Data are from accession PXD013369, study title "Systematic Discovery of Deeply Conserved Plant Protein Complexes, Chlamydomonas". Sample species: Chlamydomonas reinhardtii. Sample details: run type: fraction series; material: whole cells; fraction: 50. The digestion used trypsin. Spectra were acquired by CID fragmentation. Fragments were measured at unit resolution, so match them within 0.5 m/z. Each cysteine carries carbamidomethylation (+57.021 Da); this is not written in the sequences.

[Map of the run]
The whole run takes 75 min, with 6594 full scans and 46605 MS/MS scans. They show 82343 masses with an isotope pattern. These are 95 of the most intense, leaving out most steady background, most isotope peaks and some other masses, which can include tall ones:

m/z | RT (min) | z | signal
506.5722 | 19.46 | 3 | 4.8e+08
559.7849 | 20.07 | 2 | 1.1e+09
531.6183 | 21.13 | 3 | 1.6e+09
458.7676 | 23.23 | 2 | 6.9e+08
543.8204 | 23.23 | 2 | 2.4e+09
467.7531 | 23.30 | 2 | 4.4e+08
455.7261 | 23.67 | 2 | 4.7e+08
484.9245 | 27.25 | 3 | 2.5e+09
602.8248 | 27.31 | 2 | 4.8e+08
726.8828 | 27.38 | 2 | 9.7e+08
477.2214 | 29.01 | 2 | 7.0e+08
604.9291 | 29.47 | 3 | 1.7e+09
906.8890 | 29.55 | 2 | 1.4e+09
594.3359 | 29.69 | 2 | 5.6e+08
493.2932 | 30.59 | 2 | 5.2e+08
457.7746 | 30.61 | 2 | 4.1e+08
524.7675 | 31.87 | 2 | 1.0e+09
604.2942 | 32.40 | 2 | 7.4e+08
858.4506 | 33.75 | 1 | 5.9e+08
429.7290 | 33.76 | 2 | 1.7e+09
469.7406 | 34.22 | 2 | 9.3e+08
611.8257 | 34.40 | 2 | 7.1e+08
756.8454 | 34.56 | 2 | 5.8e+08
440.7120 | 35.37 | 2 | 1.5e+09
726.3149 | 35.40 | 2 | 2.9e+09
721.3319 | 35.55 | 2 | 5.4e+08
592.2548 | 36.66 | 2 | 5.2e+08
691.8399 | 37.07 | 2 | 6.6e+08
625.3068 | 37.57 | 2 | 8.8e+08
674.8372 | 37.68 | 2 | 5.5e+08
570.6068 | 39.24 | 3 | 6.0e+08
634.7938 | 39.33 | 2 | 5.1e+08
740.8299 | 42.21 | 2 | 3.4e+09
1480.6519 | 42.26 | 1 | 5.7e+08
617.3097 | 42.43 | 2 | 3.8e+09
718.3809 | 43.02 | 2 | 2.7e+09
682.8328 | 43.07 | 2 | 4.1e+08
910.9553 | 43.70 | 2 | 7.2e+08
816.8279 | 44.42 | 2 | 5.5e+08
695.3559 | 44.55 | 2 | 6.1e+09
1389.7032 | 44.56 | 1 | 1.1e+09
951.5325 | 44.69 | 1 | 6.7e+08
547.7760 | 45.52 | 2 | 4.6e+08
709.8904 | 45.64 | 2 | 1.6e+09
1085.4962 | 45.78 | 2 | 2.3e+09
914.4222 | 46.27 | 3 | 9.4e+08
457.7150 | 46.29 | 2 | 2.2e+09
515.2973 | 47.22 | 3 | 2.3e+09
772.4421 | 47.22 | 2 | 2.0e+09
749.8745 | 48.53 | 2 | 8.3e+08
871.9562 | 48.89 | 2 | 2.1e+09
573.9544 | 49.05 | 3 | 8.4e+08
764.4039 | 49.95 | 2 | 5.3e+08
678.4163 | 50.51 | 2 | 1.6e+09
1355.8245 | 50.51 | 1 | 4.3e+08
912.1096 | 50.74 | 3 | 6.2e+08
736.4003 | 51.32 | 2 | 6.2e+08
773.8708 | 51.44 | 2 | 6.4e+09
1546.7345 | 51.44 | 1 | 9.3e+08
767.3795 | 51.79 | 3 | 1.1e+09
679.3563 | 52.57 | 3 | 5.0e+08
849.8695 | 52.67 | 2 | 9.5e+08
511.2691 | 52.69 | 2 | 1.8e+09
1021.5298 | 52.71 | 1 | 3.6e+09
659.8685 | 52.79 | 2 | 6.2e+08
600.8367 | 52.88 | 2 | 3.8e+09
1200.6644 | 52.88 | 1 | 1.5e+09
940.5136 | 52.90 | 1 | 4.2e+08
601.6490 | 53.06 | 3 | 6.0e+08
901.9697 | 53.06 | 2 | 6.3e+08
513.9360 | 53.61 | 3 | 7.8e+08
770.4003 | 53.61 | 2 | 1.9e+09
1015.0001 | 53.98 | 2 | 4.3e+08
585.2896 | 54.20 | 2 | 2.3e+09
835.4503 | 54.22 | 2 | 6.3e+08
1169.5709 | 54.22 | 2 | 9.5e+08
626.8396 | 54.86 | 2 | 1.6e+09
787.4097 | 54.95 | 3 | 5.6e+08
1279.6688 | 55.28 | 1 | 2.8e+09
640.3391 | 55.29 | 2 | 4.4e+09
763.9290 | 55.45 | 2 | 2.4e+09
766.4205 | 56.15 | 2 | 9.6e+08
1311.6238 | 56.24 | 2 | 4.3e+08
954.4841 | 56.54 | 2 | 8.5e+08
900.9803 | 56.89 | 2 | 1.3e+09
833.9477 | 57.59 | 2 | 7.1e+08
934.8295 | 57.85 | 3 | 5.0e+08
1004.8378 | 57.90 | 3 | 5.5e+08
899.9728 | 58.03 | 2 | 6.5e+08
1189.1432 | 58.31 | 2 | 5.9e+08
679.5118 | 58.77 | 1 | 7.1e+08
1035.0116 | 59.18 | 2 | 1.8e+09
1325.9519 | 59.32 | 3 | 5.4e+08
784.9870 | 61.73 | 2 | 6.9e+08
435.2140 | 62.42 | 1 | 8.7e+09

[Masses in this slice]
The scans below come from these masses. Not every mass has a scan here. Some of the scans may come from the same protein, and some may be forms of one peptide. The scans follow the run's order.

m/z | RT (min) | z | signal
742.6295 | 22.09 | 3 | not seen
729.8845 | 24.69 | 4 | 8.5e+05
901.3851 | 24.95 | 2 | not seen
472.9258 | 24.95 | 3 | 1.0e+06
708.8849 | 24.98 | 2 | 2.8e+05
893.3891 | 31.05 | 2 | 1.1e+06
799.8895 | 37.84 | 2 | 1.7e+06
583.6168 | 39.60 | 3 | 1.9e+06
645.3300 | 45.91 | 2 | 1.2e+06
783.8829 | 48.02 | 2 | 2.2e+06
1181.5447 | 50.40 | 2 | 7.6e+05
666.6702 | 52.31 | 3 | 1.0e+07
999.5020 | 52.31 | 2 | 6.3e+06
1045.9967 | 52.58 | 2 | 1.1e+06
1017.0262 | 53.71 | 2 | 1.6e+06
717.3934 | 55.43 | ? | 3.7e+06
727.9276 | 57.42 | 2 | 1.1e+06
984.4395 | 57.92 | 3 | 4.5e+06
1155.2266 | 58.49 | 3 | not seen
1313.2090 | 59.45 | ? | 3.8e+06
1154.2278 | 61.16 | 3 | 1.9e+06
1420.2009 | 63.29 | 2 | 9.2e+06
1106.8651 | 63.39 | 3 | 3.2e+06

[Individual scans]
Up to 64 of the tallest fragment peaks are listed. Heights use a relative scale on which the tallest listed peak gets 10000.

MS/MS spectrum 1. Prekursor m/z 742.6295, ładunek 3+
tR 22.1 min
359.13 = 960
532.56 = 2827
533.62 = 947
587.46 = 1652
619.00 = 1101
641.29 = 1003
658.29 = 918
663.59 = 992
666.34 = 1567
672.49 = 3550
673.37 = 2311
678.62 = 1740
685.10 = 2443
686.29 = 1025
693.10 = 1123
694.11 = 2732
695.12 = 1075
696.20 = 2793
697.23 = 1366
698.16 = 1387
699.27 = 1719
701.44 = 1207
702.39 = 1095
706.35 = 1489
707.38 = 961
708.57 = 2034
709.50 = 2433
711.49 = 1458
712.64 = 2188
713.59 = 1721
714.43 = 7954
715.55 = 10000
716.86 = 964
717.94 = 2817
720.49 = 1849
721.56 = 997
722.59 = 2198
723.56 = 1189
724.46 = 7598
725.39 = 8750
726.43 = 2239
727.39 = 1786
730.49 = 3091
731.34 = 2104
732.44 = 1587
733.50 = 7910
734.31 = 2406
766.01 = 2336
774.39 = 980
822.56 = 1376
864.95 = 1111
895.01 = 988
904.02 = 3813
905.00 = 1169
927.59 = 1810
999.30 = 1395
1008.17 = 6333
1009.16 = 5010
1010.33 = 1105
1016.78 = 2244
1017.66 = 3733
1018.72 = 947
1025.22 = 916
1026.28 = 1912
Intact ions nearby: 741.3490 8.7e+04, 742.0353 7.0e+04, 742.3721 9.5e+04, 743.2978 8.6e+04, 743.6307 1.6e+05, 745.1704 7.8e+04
Candidate: none found

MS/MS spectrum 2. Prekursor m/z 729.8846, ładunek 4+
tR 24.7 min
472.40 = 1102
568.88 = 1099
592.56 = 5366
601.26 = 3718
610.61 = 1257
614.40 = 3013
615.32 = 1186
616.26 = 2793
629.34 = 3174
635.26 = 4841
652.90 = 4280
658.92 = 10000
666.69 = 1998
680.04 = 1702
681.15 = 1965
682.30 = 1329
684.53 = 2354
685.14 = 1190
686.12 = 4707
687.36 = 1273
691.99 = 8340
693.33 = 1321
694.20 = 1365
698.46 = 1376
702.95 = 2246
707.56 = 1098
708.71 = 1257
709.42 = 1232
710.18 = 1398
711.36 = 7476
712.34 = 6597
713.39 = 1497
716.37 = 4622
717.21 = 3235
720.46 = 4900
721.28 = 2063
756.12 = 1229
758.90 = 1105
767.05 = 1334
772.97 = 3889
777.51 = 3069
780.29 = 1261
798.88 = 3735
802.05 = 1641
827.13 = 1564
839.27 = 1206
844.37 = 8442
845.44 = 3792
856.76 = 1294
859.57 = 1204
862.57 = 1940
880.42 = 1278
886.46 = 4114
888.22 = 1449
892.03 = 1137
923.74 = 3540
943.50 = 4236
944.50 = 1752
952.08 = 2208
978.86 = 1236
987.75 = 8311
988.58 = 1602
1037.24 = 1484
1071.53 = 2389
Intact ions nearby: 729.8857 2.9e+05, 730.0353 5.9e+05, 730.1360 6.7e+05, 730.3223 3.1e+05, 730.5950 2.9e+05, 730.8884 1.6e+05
Candidate: KPALKPAAAGTEPTAAGANGAGAVQDPTAAGGK
Assignment confidence: very strong
From: tRNA-dihydrouridine(47) synthase [NAD(P)(+)] (CHLRE_04g229948v5, A0A2K3DUZ8)
Assignments:
* 601.26 = y7
* 716.37 = y8 +D
* 844.37 = y9 +Q
* 943.50 = y10 +V
* 472.40 = y10^2
* 1071.53 = y12 +GA
* 693.33 = y16^2
* 777.51 = b8
* 702.95 = b15^2
* 767.05 = b17^2 +AG
* 859.57 = b19^2 +AN
* 888.22 = b20^2 +G
* 592.56 = b20^3
* 923.74 = b21^2 +A
* 952.08 = b22^2 +G
* 987.75 = b23^2 +A
* 1037.24 = b24^2 +V
* 691.99 = b24^3
* 772.97 = b26^3 +QD
* 886.46 = b30^3
* 845.44 = y9 isotope
* 944.50 = y10 isotope

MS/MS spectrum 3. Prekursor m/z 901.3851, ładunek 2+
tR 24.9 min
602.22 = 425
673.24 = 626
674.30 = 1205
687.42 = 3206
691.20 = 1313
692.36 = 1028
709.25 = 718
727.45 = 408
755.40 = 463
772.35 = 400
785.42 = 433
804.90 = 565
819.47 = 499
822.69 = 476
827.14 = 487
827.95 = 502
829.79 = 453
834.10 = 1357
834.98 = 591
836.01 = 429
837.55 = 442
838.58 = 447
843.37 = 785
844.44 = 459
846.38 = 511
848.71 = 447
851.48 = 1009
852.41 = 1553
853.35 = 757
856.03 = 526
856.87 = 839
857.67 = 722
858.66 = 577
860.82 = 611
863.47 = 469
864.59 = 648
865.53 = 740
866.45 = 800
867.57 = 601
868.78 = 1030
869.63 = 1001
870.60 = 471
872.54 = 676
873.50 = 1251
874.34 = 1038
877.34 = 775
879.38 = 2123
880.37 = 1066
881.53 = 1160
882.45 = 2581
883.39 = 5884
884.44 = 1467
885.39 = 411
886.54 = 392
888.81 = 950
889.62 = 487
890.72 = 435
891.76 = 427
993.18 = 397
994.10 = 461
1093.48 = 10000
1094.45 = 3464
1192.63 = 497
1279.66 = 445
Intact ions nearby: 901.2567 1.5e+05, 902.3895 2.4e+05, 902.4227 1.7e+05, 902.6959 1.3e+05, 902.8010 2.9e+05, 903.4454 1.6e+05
Candidate: SNSYASVPGGSSEADM[Oxidation]AR
Assignment confidence: strong
From: tRNA-dihydrouridine(47) synthase [NAD(P)(+)] (CHLRE_04g229948v5, A0A2K3DUZ8)
Assignments:
* 882.45 = y8
* 1093.48 = y11 +PGG
* 1192.63 = y12 +V
* 1279.66 = y13 +S
* 709.25 = b7
* 863.47 = b9 +PG
* 846.38 = b9-17
* 691.20 = b7-18 or y6-17

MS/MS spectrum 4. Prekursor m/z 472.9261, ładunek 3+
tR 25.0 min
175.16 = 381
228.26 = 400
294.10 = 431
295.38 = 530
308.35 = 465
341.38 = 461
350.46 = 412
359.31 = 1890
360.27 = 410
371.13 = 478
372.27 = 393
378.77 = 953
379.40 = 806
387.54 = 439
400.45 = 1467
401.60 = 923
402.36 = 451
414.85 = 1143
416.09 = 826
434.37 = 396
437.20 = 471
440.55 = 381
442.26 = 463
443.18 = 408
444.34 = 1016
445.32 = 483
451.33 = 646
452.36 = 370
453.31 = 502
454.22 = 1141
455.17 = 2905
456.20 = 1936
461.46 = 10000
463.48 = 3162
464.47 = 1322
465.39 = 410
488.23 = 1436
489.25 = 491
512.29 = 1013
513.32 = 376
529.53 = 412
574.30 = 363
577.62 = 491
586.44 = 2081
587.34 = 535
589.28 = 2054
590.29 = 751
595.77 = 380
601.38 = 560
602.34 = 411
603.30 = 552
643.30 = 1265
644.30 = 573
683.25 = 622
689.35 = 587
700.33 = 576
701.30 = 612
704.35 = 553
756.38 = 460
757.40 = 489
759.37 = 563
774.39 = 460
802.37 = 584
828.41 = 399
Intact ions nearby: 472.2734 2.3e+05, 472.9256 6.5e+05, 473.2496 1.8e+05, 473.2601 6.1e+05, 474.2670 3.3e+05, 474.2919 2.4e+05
Candidate: VKGGGLMGQTEAIR
Assignment confidence: very strong
From: Small ribosomal subunit protein uS9c (rps9, O20029)
Assignments:
* 175.16 = y1 +R
* 488.23 = y4 +EAI
* 589.28 = y5 +T
* 774.39 = y7 +GQ
* 453.31 = y8^2 +M
* 228.26 = b2 +VK
* 512.29 = b6
* 643.30 = b7 +M
* 828.41 = b9 +GQ
* 414.85 = b9^2
* 378.77 = y7-18^2
* 444.34 = y8-18^2
* 586.44 = y12-18^2
* 359.31 = y3 or y6^2
* 489.25 = y4 isotope
* 513.32 = b6 isotope
* 590.29 = y5 isotope
* 644.30 = b7 isotope

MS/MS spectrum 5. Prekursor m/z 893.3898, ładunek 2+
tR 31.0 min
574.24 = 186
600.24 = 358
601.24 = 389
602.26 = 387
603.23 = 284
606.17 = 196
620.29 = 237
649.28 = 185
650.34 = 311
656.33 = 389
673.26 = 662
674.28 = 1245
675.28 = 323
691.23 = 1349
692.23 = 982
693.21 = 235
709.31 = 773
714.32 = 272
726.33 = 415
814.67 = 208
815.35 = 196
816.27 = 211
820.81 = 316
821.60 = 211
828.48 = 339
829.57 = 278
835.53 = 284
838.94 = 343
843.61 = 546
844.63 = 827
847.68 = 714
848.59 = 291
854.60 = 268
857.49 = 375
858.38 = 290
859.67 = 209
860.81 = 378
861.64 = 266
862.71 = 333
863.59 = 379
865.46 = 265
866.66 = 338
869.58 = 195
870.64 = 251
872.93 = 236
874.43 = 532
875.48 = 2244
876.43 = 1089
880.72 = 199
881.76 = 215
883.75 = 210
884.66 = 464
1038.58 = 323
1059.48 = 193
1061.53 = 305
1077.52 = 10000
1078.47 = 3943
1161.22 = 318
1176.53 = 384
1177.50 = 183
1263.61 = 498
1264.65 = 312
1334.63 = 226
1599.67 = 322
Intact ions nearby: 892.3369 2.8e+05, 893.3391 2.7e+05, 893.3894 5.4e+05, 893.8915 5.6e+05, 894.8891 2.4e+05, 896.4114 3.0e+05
Relative to scan 3, this peptide measures about 15.99 Da lighter. Recurring here: that scan's b7. Moved by the same mass: that scan's y11 to 1077.52, y12 to 1176.53, y13 to 1263.61.
Candidate: SNSYASVPGGSSEADMAR
Assignment confidence: strong
From: tRNA-dihydrouridine(47) synthase [NAD(P)(+)] (CHLRE_04g229948v5, A0A2K3DUZ8)
Assignments:
* 1077.52 = y11
* 1176.53 = y12 +V
* 1263.61 = y13 +S
* 1334.63 = y14 +A
* 709.31 = b7
* 674.28 = y6-18
* 1059.48 = y11-18
* 691.23 = b7-18
* 1078.47 = y11 isotope
* 1177.50 = y12 isotope
* 1264.65 = y13 isotope

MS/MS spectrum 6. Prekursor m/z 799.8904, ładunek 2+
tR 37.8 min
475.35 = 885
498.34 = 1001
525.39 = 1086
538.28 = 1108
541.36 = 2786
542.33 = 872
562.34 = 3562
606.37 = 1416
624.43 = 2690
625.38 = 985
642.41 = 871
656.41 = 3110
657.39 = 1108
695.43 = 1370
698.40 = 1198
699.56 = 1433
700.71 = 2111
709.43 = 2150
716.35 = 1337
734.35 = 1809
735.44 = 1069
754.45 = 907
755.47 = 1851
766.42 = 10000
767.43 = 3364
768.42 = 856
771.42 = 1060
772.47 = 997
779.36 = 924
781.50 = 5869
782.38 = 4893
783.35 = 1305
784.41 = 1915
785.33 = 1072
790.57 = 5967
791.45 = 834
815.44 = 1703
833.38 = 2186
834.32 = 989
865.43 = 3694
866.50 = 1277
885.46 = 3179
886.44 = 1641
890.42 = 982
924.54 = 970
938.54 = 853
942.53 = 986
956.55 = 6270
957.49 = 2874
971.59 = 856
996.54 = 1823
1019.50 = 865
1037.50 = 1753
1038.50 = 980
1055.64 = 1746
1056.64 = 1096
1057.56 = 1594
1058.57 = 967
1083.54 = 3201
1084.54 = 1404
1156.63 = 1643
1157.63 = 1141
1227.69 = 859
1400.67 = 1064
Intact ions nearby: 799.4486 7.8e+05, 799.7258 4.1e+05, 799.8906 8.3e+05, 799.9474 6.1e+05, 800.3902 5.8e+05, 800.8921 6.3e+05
Candidate: VVTSESMVGFSEQAK
Assignment confidence: very strong
From: Vesicle-fusing ATPase (CHLRE_10g461250v5, A8I175)
Assignments:
* 475.35 = y4
* 562.34 = y5 +S
* 709.43 = y6 +F
* 766.42 = y7 +G
* 865.43 = y8 +V
* 996.54 = y9 +M
* 1083.54 = y10 +S
* 1400.67 = y13 +TSE
* 734.35 = b7
* 833.38 = b8 +V
* 890.42 = b9 +G
* 1037.50 = b10 +F
* 498.34 = b5-18
* 716.35 = b7-18
* 815.44 = b8-18
* 1019.50 = b10-18
* 790.57 = prec-18^2
* 735.44 = b7 isotope
* 767.43 = y7 isotope
* 834.32 = b8 isotope
* 866.50 = y8 isotope
* 1038.50 = b10 isotope
* 1084.54 = y10 isotope

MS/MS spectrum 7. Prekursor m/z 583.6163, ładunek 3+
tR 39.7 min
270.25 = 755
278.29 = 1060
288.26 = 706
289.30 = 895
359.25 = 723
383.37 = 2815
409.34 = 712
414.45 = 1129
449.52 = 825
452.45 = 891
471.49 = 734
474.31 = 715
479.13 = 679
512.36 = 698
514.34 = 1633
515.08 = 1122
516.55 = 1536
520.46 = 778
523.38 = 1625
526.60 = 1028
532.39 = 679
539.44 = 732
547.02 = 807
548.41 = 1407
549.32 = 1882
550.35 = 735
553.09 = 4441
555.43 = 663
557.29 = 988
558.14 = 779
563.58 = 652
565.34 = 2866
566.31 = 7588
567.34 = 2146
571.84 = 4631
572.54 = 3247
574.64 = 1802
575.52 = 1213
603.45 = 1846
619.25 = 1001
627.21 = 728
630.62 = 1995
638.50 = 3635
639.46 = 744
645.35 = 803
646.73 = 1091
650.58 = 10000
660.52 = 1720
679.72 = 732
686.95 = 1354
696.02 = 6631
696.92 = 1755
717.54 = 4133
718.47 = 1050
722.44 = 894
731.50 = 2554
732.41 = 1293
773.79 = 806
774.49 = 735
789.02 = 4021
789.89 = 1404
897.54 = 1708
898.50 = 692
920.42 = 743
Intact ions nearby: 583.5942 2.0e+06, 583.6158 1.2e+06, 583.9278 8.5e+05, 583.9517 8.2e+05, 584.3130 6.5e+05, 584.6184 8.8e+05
Candidate: GCINVASQTTGWDALR
Assignment confidence: moderate
From: Uncharacterized protein (CHLRE_13g591800v5, A0A2K3D155), if the peptide is right
Assignments:
* 288.26 = y2 +LR
* 359.25 = y3 +A
* 474.31 = y4 +D
* 660.52 = y5 +W
* 717.54 = y6 +G
* 603.45 = y11^2
* 638.50 = b12^2
* 696.02 = b13^2 +D
* 731.50 = b14^2 +A
* 270.25 = y2-18
* 686.95 = b13-18^2
* 722.44 = b14-18^2
* 718.47 = y6 isotope

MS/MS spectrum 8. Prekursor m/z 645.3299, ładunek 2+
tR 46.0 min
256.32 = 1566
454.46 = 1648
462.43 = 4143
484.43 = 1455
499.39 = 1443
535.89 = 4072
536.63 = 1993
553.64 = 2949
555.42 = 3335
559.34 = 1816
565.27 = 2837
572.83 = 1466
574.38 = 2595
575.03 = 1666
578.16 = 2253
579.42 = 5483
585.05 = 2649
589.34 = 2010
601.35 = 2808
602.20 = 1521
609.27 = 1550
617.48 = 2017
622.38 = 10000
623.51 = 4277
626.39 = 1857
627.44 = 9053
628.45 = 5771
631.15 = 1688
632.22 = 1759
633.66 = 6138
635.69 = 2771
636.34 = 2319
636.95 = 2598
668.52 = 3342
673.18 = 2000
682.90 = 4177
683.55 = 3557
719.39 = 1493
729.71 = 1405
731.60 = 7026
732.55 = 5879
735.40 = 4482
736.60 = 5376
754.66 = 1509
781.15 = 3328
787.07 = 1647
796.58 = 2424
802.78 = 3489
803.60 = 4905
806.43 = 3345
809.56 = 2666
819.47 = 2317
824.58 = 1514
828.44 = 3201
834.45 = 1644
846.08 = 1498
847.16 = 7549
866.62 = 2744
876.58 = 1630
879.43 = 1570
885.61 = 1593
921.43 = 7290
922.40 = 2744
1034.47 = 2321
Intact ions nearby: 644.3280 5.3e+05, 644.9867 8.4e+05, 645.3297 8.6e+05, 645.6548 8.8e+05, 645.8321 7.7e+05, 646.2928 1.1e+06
Candidate: AALLDAICGTER
Assignment confidence: very strong
From: Plastid lipid-associated protein/fibrillin conserved domain-containing protein (CHLRE_03g189300v5, A8IRT4)
Assignments:
* 462.43 = y4
* 622.38 = y5 +C
* 735.40 = y6 +I
* 806.43 = y7 +A
* 921.43 = y8 +D
* 1034.47 = y9 +L
* 574.38 = y10^2 +L
* 256.32 = b3 +AAL
* 484.43 = b5 +LD
* 555.42 = b6 +A
* 668.52 = b7 +I
* 828.44 = b8 +C
* 885.61 = b9 +G
* 636.34 = prec-18^2
* 623.51 = y5 isotope
* 922.40 = y8 isotope

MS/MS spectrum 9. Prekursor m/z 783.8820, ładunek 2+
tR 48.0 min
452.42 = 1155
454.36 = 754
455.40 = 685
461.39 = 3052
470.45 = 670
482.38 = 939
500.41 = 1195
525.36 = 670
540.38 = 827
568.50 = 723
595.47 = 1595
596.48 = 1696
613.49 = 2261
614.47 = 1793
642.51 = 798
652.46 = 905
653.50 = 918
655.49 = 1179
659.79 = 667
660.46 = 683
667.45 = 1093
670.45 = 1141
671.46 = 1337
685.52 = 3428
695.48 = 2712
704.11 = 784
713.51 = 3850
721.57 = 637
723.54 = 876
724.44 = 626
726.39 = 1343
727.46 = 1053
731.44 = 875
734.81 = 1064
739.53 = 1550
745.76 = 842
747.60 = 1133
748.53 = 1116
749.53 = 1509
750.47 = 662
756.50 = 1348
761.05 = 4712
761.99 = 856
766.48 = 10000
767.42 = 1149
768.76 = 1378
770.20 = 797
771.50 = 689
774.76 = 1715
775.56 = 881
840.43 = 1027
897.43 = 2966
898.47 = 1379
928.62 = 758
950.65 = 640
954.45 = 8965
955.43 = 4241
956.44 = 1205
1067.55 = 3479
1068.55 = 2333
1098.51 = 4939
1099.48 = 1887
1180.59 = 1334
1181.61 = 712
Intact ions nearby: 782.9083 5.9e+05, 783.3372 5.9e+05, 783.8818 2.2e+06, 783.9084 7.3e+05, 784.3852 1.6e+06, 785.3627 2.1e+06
Candidate: GTDILLGGNADYMAR
Assignment confidence: very strong
From: Protein translocase subunit SecA (CHLRE_12g517900v5, A0A2K3D3X9)
Assignments:
* 540.38 = y4
* 726.39 = y6 +AD
* 840.43 = y7 +N
* 897.43 = y8 +G
* 954.45 = y9 +G
* 1067.55 = y10 +L
* 1180.59 = y11 +L
* 500.41 = b5
* 613.49 = b6 +L
* 670.45 = b7 +G
* 525.36 = y10-18^2
* 482.38 = b5-18
* 595.47 = b6-18
* 652.46 = b7-18
* 642.51 = a7
* 898.47 = y8 isotope
* 955.43 = y9 isotope
* 1068.55 = y10 isotope
* 1181.61 = y11 isotope

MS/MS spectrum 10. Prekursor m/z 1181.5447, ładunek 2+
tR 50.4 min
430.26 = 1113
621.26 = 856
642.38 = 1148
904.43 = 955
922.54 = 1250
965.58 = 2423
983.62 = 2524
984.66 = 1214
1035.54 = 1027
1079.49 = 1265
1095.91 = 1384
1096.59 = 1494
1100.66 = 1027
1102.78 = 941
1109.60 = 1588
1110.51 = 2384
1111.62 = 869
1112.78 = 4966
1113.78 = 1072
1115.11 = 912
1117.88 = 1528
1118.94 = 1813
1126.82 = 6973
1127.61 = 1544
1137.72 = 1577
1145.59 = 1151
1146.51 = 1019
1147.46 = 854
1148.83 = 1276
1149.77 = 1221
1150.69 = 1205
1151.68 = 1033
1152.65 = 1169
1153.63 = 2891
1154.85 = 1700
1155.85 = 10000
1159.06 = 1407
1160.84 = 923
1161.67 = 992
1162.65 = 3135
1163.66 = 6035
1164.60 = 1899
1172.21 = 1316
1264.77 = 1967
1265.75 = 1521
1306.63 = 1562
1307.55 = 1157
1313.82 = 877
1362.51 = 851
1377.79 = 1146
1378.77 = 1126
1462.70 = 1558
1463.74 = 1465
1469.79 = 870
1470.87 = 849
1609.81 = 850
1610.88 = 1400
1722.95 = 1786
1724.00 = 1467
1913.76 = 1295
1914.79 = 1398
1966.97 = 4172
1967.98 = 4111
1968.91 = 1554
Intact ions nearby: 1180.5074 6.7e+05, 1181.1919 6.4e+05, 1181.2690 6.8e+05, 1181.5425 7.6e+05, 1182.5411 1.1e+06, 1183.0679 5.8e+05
Candidate: HPCEDLFGVQVCGGYPDALAR via the M+1 peak
Assignment confidence: strong
From: tRNA-dihydrouridine(47) synthase [NAD(P)(+)] (CHLRE_04g229948v5, A0A2K3DUZ8)
Assignments:
* 430.26 = y4
* 642.38 = y6 +PD
* 1079.49 = y10
* 1306.63 = y12 +QV
* 1462.70 = y14 +GV
* 1609.81 = y15 +F
* 1722.95 = y16 +L
* 1966.97 = y18 +ED
* 1112.78 = y20^2 +PC
* 621.26 = b5-18
* 1913.76 = b17-18
* 1172.21 = prec-18^2
* 1307.55 = y12 isotope
* 1463.74 = y14 isotope
* 1724.00 = y16 isotope
* 1967.98 = y18 isotope

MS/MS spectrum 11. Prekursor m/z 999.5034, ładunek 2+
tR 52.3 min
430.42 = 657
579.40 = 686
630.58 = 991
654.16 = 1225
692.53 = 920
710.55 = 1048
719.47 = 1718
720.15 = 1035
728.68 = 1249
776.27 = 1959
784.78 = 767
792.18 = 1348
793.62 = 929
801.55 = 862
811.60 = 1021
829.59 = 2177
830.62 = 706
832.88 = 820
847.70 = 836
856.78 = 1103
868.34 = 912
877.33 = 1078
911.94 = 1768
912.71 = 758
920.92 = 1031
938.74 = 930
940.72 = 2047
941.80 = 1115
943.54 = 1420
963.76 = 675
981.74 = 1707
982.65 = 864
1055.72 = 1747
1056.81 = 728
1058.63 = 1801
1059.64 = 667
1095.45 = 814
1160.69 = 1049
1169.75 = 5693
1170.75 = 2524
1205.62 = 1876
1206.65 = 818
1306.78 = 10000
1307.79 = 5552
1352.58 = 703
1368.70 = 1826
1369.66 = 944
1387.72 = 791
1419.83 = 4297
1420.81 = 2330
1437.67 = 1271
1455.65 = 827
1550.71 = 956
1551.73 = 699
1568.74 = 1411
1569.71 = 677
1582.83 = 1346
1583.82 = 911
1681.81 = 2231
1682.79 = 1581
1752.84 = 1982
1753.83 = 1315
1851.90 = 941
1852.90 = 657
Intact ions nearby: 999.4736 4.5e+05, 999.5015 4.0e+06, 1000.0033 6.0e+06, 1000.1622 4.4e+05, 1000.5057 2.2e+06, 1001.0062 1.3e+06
Candidate: SAQEYLHNDFYSLLAVK
Assignment confidence: very strong
From: Small ribosomal subunit protein uS9c (rps9, O20029)
Assignments:
* 430.42 = y4
* 630.58 = y6 +SL
* 793.62 = y7 +Y
* 940.72 = y8 +F
* 1055.72 = y9 +D
* 1169.75 = y10 +N
* 1306.78 = y11 +H
* 654.16 = y11^2
* 1419.83 = y12 +L
* 710.55 = y12^2
* 1582.83 = y13 +Y
* 792.18 = y13^2
* 856.78 = y14^2 +E
* 579.40 = b5
* 692.53 = b6 +L
* 829.59 = b7 +H
* 943.54 = b8 +N
* 1058.63 = b9 +D
* 1205.62 = b10 +F
* 1368.70 = b11 +Y
* 1455.65 = b12 +S
* 728.68 = b12^2
* 1568.74 = b13 +L
* 1681.81 = b14 +L
* 1752.84 = b15 +A
* 1851.90 = b16 +V
* 847.70 = y14-18^2
* 811.60 = b7-18
* 1437.67 = b12-18
* 1550.71 = b13-18
* 801.55 = a7
* 830.62 = b7 isotope
* 941.80 = y8 isotope
* 1056.81 = y9 isotope
* 1059.64 = b9 isotope
* 1170.75 = y10 isotope
* 1206.65 = b10 isotope
* 1307.79 = y11 isotope
* 1369.66 = b11 isotope
* 1420.81 = y12 isotope
* 1569.71 = b13 isotope
* 1583.82 = y13 isotope
* 1682.79 = b14 isotope
* 1753.83 = b15 isotope
* 1852.90 = b16 isotope

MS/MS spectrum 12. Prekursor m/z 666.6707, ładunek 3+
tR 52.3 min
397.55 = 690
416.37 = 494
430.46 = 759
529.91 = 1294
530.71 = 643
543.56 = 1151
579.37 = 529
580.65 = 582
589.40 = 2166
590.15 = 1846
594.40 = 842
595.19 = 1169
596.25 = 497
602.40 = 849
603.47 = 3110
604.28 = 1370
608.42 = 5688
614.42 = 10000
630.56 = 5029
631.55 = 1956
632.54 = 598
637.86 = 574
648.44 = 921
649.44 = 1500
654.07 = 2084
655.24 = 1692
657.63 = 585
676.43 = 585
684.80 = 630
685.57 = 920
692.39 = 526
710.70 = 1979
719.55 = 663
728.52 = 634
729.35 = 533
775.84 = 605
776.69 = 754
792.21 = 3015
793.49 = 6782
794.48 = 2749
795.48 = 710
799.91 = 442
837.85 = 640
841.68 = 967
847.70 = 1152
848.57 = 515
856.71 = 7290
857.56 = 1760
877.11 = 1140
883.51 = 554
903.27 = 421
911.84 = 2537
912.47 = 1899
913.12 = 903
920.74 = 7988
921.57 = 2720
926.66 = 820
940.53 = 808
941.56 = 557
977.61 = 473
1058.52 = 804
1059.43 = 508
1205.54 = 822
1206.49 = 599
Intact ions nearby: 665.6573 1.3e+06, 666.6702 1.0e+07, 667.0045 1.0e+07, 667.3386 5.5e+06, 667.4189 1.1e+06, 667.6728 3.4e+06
The same neutral mass as scan 11, in a different charge state and at about the same time. Shared peaks include that scan's y4, y6, y7, y8, y11^2, y12^2, y13^2 and y14^2.
Candidate: SAQEYLHNDFYSLLAVK
Assignment confidence: very strong
From: Small ribosomal subunit protein uS9c (rps9, O20029)
Assignments:
* 430.46 = y4
* 543.56 = y5 +L
* 630.56 = y6 +S
* 793.49 = y7 +Y
* 397.55 = y7^2
* 940.53 = y8 +F
* 654.07 = y11^2 +HND
* 710.70 = y12^2 +L
* 792.21 = y13^2 +Y
* 856.71 = y14^2 +E
* 920.74 = y15^2 +Q
* 614.42 = y15^3
* 416.37 = b4
* 579.37 = b5 +Y
* 692.39 = b6 +L
* 1058.52 = b9 +HND
* 529.91 = b9^2
* 1205.54 = b10 +F
* 603.47 = b10^2
* 728.52 = b12^2 +YS
* 841.68 = b14^2 +LL
* 877.11 = b15^2 +A
* 926.66 = b16^2 +V
* 847.70 = y14-18^2
* 594.40 = b10-18^2
* 631.55 = y6 isotope
* 794.48 = y7 isotope
* 941.56 = y8 isotope
* 1059.43 = b9 isotope
* 1206.49 = b10 isotope

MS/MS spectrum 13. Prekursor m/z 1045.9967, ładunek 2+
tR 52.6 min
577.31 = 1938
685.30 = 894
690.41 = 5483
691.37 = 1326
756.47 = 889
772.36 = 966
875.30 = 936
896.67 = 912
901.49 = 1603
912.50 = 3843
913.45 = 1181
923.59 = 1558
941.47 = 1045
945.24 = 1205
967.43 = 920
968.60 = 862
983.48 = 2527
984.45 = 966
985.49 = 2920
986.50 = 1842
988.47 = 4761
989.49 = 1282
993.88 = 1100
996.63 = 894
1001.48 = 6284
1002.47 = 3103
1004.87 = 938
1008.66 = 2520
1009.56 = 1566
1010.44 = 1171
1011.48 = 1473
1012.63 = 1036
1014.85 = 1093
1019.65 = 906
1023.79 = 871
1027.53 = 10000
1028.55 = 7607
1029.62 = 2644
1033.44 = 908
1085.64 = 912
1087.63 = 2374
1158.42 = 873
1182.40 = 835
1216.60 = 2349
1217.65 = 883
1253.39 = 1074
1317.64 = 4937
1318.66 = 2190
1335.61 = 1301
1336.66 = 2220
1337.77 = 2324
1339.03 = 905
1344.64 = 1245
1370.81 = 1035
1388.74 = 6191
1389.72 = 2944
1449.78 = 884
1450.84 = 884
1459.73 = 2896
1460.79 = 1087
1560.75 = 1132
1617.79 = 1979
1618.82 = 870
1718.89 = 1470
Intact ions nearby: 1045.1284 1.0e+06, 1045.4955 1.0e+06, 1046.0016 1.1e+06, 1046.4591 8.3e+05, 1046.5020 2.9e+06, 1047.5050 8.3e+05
Candidate: LAGMTGTAATEVSEFDSIYK
Assignment confidence: very strong
From: Protein translocase subunit SecA (CHLRE_12g517900v5, A0A2K3D3X9)
Assignments:
* 772.36 = y6
* 901.49 = y7 +E
* 988.47 = y8 +S
* 1087.63 = y9 +V
* 1216.60 = y10 +E
* 1317.64 = y11 +T
* 1388.74 = y12 +A
* 1459.73 = y13 +A
* 1560.75 = y14 +T
* 1617.79 = y15 +G
* 1718.89 = y16 +T
* 685.30 = b8-18
* 756.47 = b9-18
* 1085.64 = b12-18
* 1217.65 = y10 isotope
* 1318.66 = y11 isotope
* 1389.72 = y12 isotope
* 1460.79 = y13 isotope
* 1618.82 = y15 isotope

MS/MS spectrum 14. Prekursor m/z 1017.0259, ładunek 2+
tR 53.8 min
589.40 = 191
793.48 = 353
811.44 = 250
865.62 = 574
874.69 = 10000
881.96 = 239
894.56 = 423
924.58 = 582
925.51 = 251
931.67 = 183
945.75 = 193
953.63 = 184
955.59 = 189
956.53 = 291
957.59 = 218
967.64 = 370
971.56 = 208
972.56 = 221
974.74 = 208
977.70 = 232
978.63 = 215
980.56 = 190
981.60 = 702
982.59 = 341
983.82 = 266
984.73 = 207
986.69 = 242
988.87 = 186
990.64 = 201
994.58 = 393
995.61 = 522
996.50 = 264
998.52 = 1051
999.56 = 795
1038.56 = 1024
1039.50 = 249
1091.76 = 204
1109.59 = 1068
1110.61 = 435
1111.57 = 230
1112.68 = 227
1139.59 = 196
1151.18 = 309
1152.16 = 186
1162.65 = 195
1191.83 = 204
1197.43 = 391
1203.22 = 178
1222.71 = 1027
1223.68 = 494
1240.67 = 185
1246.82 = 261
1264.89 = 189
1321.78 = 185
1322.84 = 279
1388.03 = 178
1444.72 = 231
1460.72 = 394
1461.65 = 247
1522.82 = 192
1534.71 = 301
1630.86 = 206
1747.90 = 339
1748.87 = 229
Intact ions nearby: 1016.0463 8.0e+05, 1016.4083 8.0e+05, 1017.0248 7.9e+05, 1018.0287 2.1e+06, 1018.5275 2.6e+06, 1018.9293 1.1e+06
Candidate: VWPGASNVIAGSTGFSVDIR
Assignment confidence: very strong
From: Peptidase M20 dimerisation domain-containing protein (CHLRE_13g580700v5, A0A2K3D0D6)
Assignments:
* 589.40 = y5
* 894.56 = y8 +TGF
* 981.60 = y9 +S
* 1038.56 = y10 +G
* 1109.59 = y11 +A
* 1222.71 = y12 +I
* 1747.90 = y18
* 874.69 = y18^2
* 811.44 = b8
* 924.58 = b9 +I
* 995.61 = b10 +A
* 1240.67 = b13 +GST
* 1444.72 = b15 +GF
* 1630.86 = b17 +SV
* 977.70 = b10-18
* 925.51 = b9 isotope
* 982.59 = y9 isotope
* 996.50 = b10 isotope
* 1039.50 = y10 isotope
* 1110.61 = y11 isotope
* 1748.87 = y18 isotope

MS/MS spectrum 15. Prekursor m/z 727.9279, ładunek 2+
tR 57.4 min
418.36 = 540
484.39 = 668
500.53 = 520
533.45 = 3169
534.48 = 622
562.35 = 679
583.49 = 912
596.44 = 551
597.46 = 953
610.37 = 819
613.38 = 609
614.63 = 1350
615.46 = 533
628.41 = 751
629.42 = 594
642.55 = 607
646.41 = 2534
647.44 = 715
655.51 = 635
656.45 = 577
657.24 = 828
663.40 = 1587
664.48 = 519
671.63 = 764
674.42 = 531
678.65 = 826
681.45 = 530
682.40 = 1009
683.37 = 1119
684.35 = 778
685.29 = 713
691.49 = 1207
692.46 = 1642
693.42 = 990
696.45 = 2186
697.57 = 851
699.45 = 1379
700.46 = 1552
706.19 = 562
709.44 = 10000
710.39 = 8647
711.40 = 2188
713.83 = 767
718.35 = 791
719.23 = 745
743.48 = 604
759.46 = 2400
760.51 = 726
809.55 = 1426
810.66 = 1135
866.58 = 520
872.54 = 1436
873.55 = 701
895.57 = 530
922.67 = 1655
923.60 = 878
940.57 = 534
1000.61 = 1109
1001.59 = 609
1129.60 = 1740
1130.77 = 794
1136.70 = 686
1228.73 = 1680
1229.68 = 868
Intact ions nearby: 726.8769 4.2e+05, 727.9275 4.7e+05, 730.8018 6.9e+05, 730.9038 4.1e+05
Candidate: LLVEQLLIDVDGK
Assignment confidence: very strong
From: Vesicle-fusing ATPase (CHLRE_10g461250v5, A8I175)
Assignments:
* 418.36 = y4
* 533.45 = y5 +D
* 646.41 = y6 +I
* 759.46 = y7 +L
* 872.54 = y8 +L
* 1000.61 = y9 +Q
* 1129.60 = y10 +E
* 1228.73 = y11 +V
* 583.49 = b5
* 696.45 = b6 +L
* 809.55 = b7 +L
* 922.67 = b8 +I
* 1136.70 = b10 +DV
* 628.41 = y6-18
* 534.48 = y5 isotope
* 647.44 = y6 isotope
* 697.57 = b6 isotope
* 760.51 = y7 isotope
* 873.55 = y8 isotope
* 923.60 = b8 isotope
* 1001.59 = y9 isotope
* 1130.77 = y10 isotope
* 1229.68 = y11 isotope

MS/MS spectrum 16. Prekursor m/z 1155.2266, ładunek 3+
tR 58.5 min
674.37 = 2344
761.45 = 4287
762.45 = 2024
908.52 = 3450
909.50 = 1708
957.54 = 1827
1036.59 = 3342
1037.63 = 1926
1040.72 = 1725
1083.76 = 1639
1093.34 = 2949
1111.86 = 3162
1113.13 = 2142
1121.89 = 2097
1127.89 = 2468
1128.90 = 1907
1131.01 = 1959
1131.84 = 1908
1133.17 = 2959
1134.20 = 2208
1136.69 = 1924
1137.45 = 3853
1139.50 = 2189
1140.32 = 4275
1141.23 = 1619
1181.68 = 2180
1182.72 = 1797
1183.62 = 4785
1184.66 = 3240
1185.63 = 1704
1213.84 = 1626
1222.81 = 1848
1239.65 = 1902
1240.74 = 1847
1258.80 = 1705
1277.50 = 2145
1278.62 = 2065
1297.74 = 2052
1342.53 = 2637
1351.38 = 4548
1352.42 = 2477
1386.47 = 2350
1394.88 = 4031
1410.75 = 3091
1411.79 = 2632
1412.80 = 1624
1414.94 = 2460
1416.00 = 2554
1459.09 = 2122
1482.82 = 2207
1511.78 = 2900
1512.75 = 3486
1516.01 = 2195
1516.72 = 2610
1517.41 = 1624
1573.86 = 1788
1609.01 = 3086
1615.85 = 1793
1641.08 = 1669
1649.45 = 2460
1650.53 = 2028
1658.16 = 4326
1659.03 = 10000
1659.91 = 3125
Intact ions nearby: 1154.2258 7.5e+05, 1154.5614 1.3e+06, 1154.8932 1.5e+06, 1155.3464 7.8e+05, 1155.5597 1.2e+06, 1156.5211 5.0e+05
Candidate: KADMVSPDLSLTN[Deamidated]LESTFTNLM[Oxidation]QFSGGENAVK via the M+2 peak
Assignment confidence: moderate
Lower-ranked matches: KADMVSPDLSLTNLESTFTN[Deamidated]LM[Oxidation]QFSGGENAVK via the M+2 peak - very weak
From: Small ribosomal subunit protein uS9c (rps9, O20029)
Assignments (first sequence):
* 674.37 = y7
* 761.45 = y8 +S
* 908.52 = y9 +F
* 1036.59 = y10 +Q
* 1183.62 = y11 +M[Oxidation]
* 1410.75 = y13 +NL
* 1511.78 = y14 +T
* 1416.00 = y26^2
* 957.54 = b9
* 1258.80 = b12 +SLT
* 1615.85 = b15 +N[Deamidated]LE
* 1083.76 = b20^2
* 1140.32 = b21^2 +L
* 1213.84 = b22^2 +M[Oxidation]
* 1351.38 = b24^2 +QF
* 1394.88 = b25^2 +S
* 1609.01 = b30^2
* 1658.16 = b31^2 +V
* 1649.45 = b31-18^2
* 762.45 = y8 isotope
* 909.50 = y9 isotope
* 1037.63 = y10 isotope
* 1184.66 = y11 isotope
* 1411.79 = y13 isotope

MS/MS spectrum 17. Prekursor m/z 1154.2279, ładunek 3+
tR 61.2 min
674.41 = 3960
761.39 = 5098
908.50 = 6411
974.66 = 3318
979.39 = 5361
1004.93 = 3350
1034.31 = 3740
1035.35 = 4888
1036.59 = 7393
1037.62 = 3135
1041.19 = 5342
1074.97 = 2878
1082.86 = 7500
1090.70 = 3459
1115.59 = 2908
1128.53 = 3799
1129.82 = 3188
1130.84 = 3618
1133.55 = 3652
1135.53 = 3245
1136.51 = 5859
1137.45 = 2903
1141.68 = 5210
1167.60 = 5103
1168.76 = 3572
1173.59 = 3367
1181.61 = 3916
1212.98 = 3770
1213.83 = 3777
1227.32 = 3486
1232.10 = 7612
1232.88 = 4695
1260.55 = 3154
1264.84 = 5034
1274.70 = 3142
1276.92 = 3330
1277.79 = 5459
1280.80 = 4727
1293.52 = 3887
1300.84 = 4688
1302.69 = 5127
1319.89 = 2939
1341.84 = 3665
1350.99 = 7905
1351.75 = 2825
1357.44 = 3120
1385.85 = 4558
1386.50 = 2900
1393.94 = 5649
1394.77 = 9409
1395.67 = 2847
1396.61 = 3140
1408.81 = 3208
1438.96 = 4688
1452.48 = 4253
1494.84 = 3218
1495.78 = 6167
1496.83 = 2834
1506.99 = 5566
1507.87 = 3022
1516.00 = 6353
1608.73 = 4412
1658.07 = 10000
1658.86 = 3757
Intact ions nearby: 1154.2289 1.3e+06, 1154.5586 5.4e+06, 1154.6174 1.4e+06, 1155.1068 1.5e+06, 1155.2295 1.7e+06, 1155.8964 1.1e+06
Candidate: KADM[Oxidation]VSPDLSLTNLESTFTNLMQFSGGENAVK
Assignment confidence: strong
From: Small ribosomal subunit protein uS9c (rps9, O20029)
Assignments:
* 674.41 = y7
* 761.39 = y8 +S
* 908.50 = y9 +F
* 1036.59 = y10 +Q
* 1167.60 = y11 +M
* 1280.80 = y12 +L
* 1394.77 = y13 +N
* 1495.78 = y14 +T
* 1173.59 = b11
* 1274.70 = b12 +T
* 1034.31 = b19^2
* 1350.99 = b24^2
* 1516.00 = b28^2
* 1658.07 = b31^2 +NAV
* 1037.62 = y10 isotope
* 1168.76 = y11 isotope
* 1395.67 = y13 isotope
* 1496.83 = y14 isotope

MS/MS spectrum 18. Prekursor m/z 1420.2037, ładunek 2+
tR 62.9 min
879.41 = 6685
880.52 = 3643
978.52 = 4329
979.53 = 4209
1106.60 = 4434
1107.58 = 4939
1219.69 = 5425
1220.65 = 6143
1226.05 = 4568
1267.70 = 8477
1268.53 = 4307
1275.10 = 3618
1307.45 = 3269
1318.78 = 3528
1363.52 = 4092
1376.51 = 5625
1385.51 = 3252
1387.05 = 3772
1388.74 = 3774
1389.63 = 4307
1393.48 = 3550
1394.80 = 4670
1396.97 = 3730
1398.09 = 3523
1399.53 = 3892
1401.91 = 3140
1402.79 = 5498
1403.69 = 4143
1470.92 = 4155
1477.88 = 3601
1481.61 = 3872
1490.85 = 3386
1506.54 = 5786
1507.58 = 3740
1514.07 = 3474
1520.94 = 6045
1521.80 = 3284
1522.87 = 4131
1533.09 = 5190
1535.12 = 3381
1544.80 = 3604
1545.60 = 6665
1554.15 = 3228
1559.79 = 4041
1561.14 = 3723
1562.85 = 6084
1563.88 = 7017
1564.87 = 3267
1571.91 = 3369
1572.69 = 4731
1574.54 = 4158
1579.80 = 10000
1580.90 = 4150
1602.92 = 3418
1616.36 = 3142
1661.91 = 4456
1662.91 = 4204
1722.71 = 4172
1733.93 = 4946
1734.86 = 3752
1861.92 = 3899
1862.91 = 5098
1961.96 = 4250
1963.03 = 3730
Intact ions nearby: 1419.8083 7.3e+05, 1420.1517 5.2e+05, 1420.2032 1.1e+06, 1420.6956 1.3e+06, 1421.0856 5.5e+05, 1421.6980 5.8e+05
Candidate: SVLLTEDGYEAVEDVLQVTDLYDPR
Assignment confidence: strong
From: Protein translocase subunit SecA (CHLRE_12g517900v5, A0A2K3D3X9)
Assignments:
* 879.41 = y7
* 1106.60 = y9 +QV
* 1219.69 = y10 +L
* 1318.78 = y11 +V
* 1562.85 = y13 +ED
* 1661.91 = y14 +V
* 1107.58 = b10
* 1733.93 = b16
* 1388.74 = b13-18
* 978.52 = y8 or b9
* 1861.92 = y16 or b17
* 880.52 = y7 isotope
* 1563.88 = y13 isotope
* 1662.91 = y14 isotope
* 1734.86 = b16 isotope

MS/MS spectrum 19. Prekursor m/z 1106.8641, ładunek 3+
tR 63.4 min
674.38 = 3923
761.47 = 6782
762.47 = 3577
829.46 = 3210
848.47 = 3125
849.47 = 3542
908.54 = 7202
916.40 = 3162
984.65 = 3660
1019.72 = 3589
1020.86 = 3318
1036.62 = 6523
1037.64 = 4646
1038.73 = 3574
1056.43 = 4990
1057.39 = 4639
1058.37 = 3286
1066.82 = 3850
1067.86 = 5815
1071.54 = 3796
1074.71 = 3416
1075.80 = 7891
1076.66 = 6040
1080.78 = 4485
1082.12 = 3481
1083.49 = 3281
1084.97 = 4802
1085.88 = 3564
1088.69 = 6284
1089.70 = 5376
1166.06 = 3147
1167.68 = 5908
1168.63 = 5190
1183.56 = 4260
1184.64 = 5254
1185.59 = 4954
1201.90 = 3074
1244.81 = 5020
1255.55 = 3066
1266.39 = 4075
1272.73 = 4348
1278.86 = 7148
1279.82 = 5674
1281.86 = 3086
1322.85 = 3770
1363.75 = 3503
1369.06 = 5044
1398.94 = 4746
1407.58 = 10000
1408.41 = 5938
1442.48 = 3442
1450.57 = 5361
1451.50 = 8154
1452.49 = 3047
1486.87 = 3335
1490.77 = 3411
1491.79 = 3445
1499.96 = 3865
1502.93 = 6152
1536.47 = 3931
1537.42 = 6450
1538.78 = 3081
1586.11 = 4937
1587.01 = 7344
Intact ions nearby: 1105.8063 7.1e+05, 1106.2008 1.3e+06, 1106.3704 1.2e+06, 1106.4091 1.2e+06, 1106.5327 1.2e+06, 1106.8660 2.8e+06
Candidate: ADMVSPDLSLTNLESTFTNLMQFSGGENAVK via the M+2 peak
Assignment confidence: moderate
From: Small ribosomal subunit protein uS9c (rps9, O20029), if the peptide is right
Assignments:
* 674.38 = y7
* 761.47 = y8 +S
* 908.54 = y9 +F
* 1036.62 = y10 +Q
* 1167.68 = y11 +M
* 1244.81 = y23^2
* 1407.58 = y26^2 +PDL
* 829.46 = b8
* 1486.87 = b14
* 1075.80 = b20^2
* 1278.86 = b23^2 +MQF
* 1536.47 = b29^2
* 1586.11 = b30^2 +V
* 762.47 = y8 isotope
* 1037.64 = y10 isotope
* 1168.63 = y11 isotope

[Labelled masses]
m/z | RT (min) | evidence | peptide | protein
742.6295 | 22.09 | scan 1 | unknown | -
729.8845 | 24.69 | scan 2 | KPALKPAAAGTEPTAAGANGAGAVQDPTAAGGK | tRNA-dihydrouridine(47) synthase [NAD(P)(+)] (A0A2K3DUZ8)
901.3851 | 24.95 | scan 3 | SNSYASVPGGSSEADM[Oxidation]AR | tRNA-dihydrouridine(47) synthase [NAD(P)(+)] (A0A2K3DUZ8)
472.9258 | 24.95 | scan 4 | VKGGGLMGQTEAIR | rps9
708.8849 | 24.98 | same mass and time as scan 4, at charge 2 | VKGGGLMGQTEAIR | rps9
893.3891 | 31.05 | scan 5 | SNSYASVPGGSSEADMAR | tRNA-dihydrouridine(47) synthase [NAD(P)(+)] (A0A2K3DUZ8)
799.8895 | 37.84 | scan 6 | VVTSESMVGFSEQAK | Vesicle-fusing ATPase (A8I175)
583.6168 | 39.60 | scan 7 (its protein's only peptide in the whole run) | GCINVASQTTGWDALR (uncertain) | Uncharacterized protein (A0A2K3D155), if the peptide is right (rests on one peptide)
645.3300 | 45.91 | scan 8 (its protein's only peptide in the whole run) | AALLDAICGTER | Plastid lipid-associated protein/fibrillin conserved domain-containing protein (A8IRT4) (rests on one peptide)
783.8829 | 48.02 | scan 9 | GTDILLGGNADYMAR | Protein translocase subunit SecA (A0A2K3D3X9)
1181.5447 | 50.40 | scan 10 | HPCEDLFGVQVCGGYPDALAR via the M+1 peak | tRNA-dihydrouridine(47) synthase [NAD(P)(+)] (A0A2K3DUZ8)
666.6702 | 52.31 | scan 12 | SAQEYLHNDFYSLLAVK | rps9
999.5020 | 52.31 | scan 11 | SAQEYLHNDFYSLLAVK | rps9
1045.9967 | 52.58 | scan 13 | LAGMTGTAATEVSEFDSIYK | Protein translocase subunit SecA (A0A2K3D3X9)
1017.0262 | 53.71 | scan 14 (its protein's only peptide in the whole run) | VWPGASNVIAGSTGFSVDIR | Peptidase M20 dimerisation domain-containing protein (A0A2K3D0D6) (rests on one peptide)
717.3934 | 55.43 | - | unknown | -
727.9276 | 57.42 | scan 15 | LLVEQLLIDVDGK | Vesicle-fusing ATPase (A8I175)
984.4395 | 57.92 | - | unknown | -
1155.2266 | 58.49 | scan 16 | KADMVSPDLSLTN[Deamidated]LESTFTNLM[Oxidation]QFSGGENAVK via the M+2 peak (uncertain) | rps9
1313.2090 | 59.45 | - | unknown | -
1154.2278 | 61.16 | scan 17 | KADM[Oxidation]VSPDLSLTNLESTFTNLMQFSGGENAVK | rps9
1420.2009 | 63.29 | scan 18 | SVLLTEDGYEAVEDVLQVTDLYDPR | Protein translocase subunit SecA (A0A2K3D3X9)
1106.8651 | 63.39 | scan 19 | ADMVSPDLSLTNLESTFTNLMQFSGGENAVK via the M+2 peak (uncertain) | rps9, if the peptide is right

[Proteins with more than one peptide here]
- Scans 2, 3, 5 and 10: 3 peptides of tRNA-dihydrouridine(47) synthase [NAD(P)(+)] (CHLRE_04g229948v5, A0A2K3DUZ8). These scans cover residues 17-49, 483-503 and 780-797 of its 798 residues.
- Scans 4, 11, 12, 16 and 17: 3 peptides of Small ribosomal subunit protein uS9c (rps9, O20029). These scans cover residues 33-49, 60-91 and 98-111 of its 191 residues. Scan 19 may belong here too.
- Scans 6 and 15: 2 peptides of Vesicle-fusing ATPase (CHLRE_10g461250v5, A8I175). These scans cover residues 139-151 and 546-560 of its 719 residues.
- Scans 9, 13 and 18: 3 peptides of Protein translocase subunit SecA (CHLRE_12g517900v5, A0A2K3D3X9). These scans cover residues 328-352, 436-455 and 561-575 of its 1029 residues.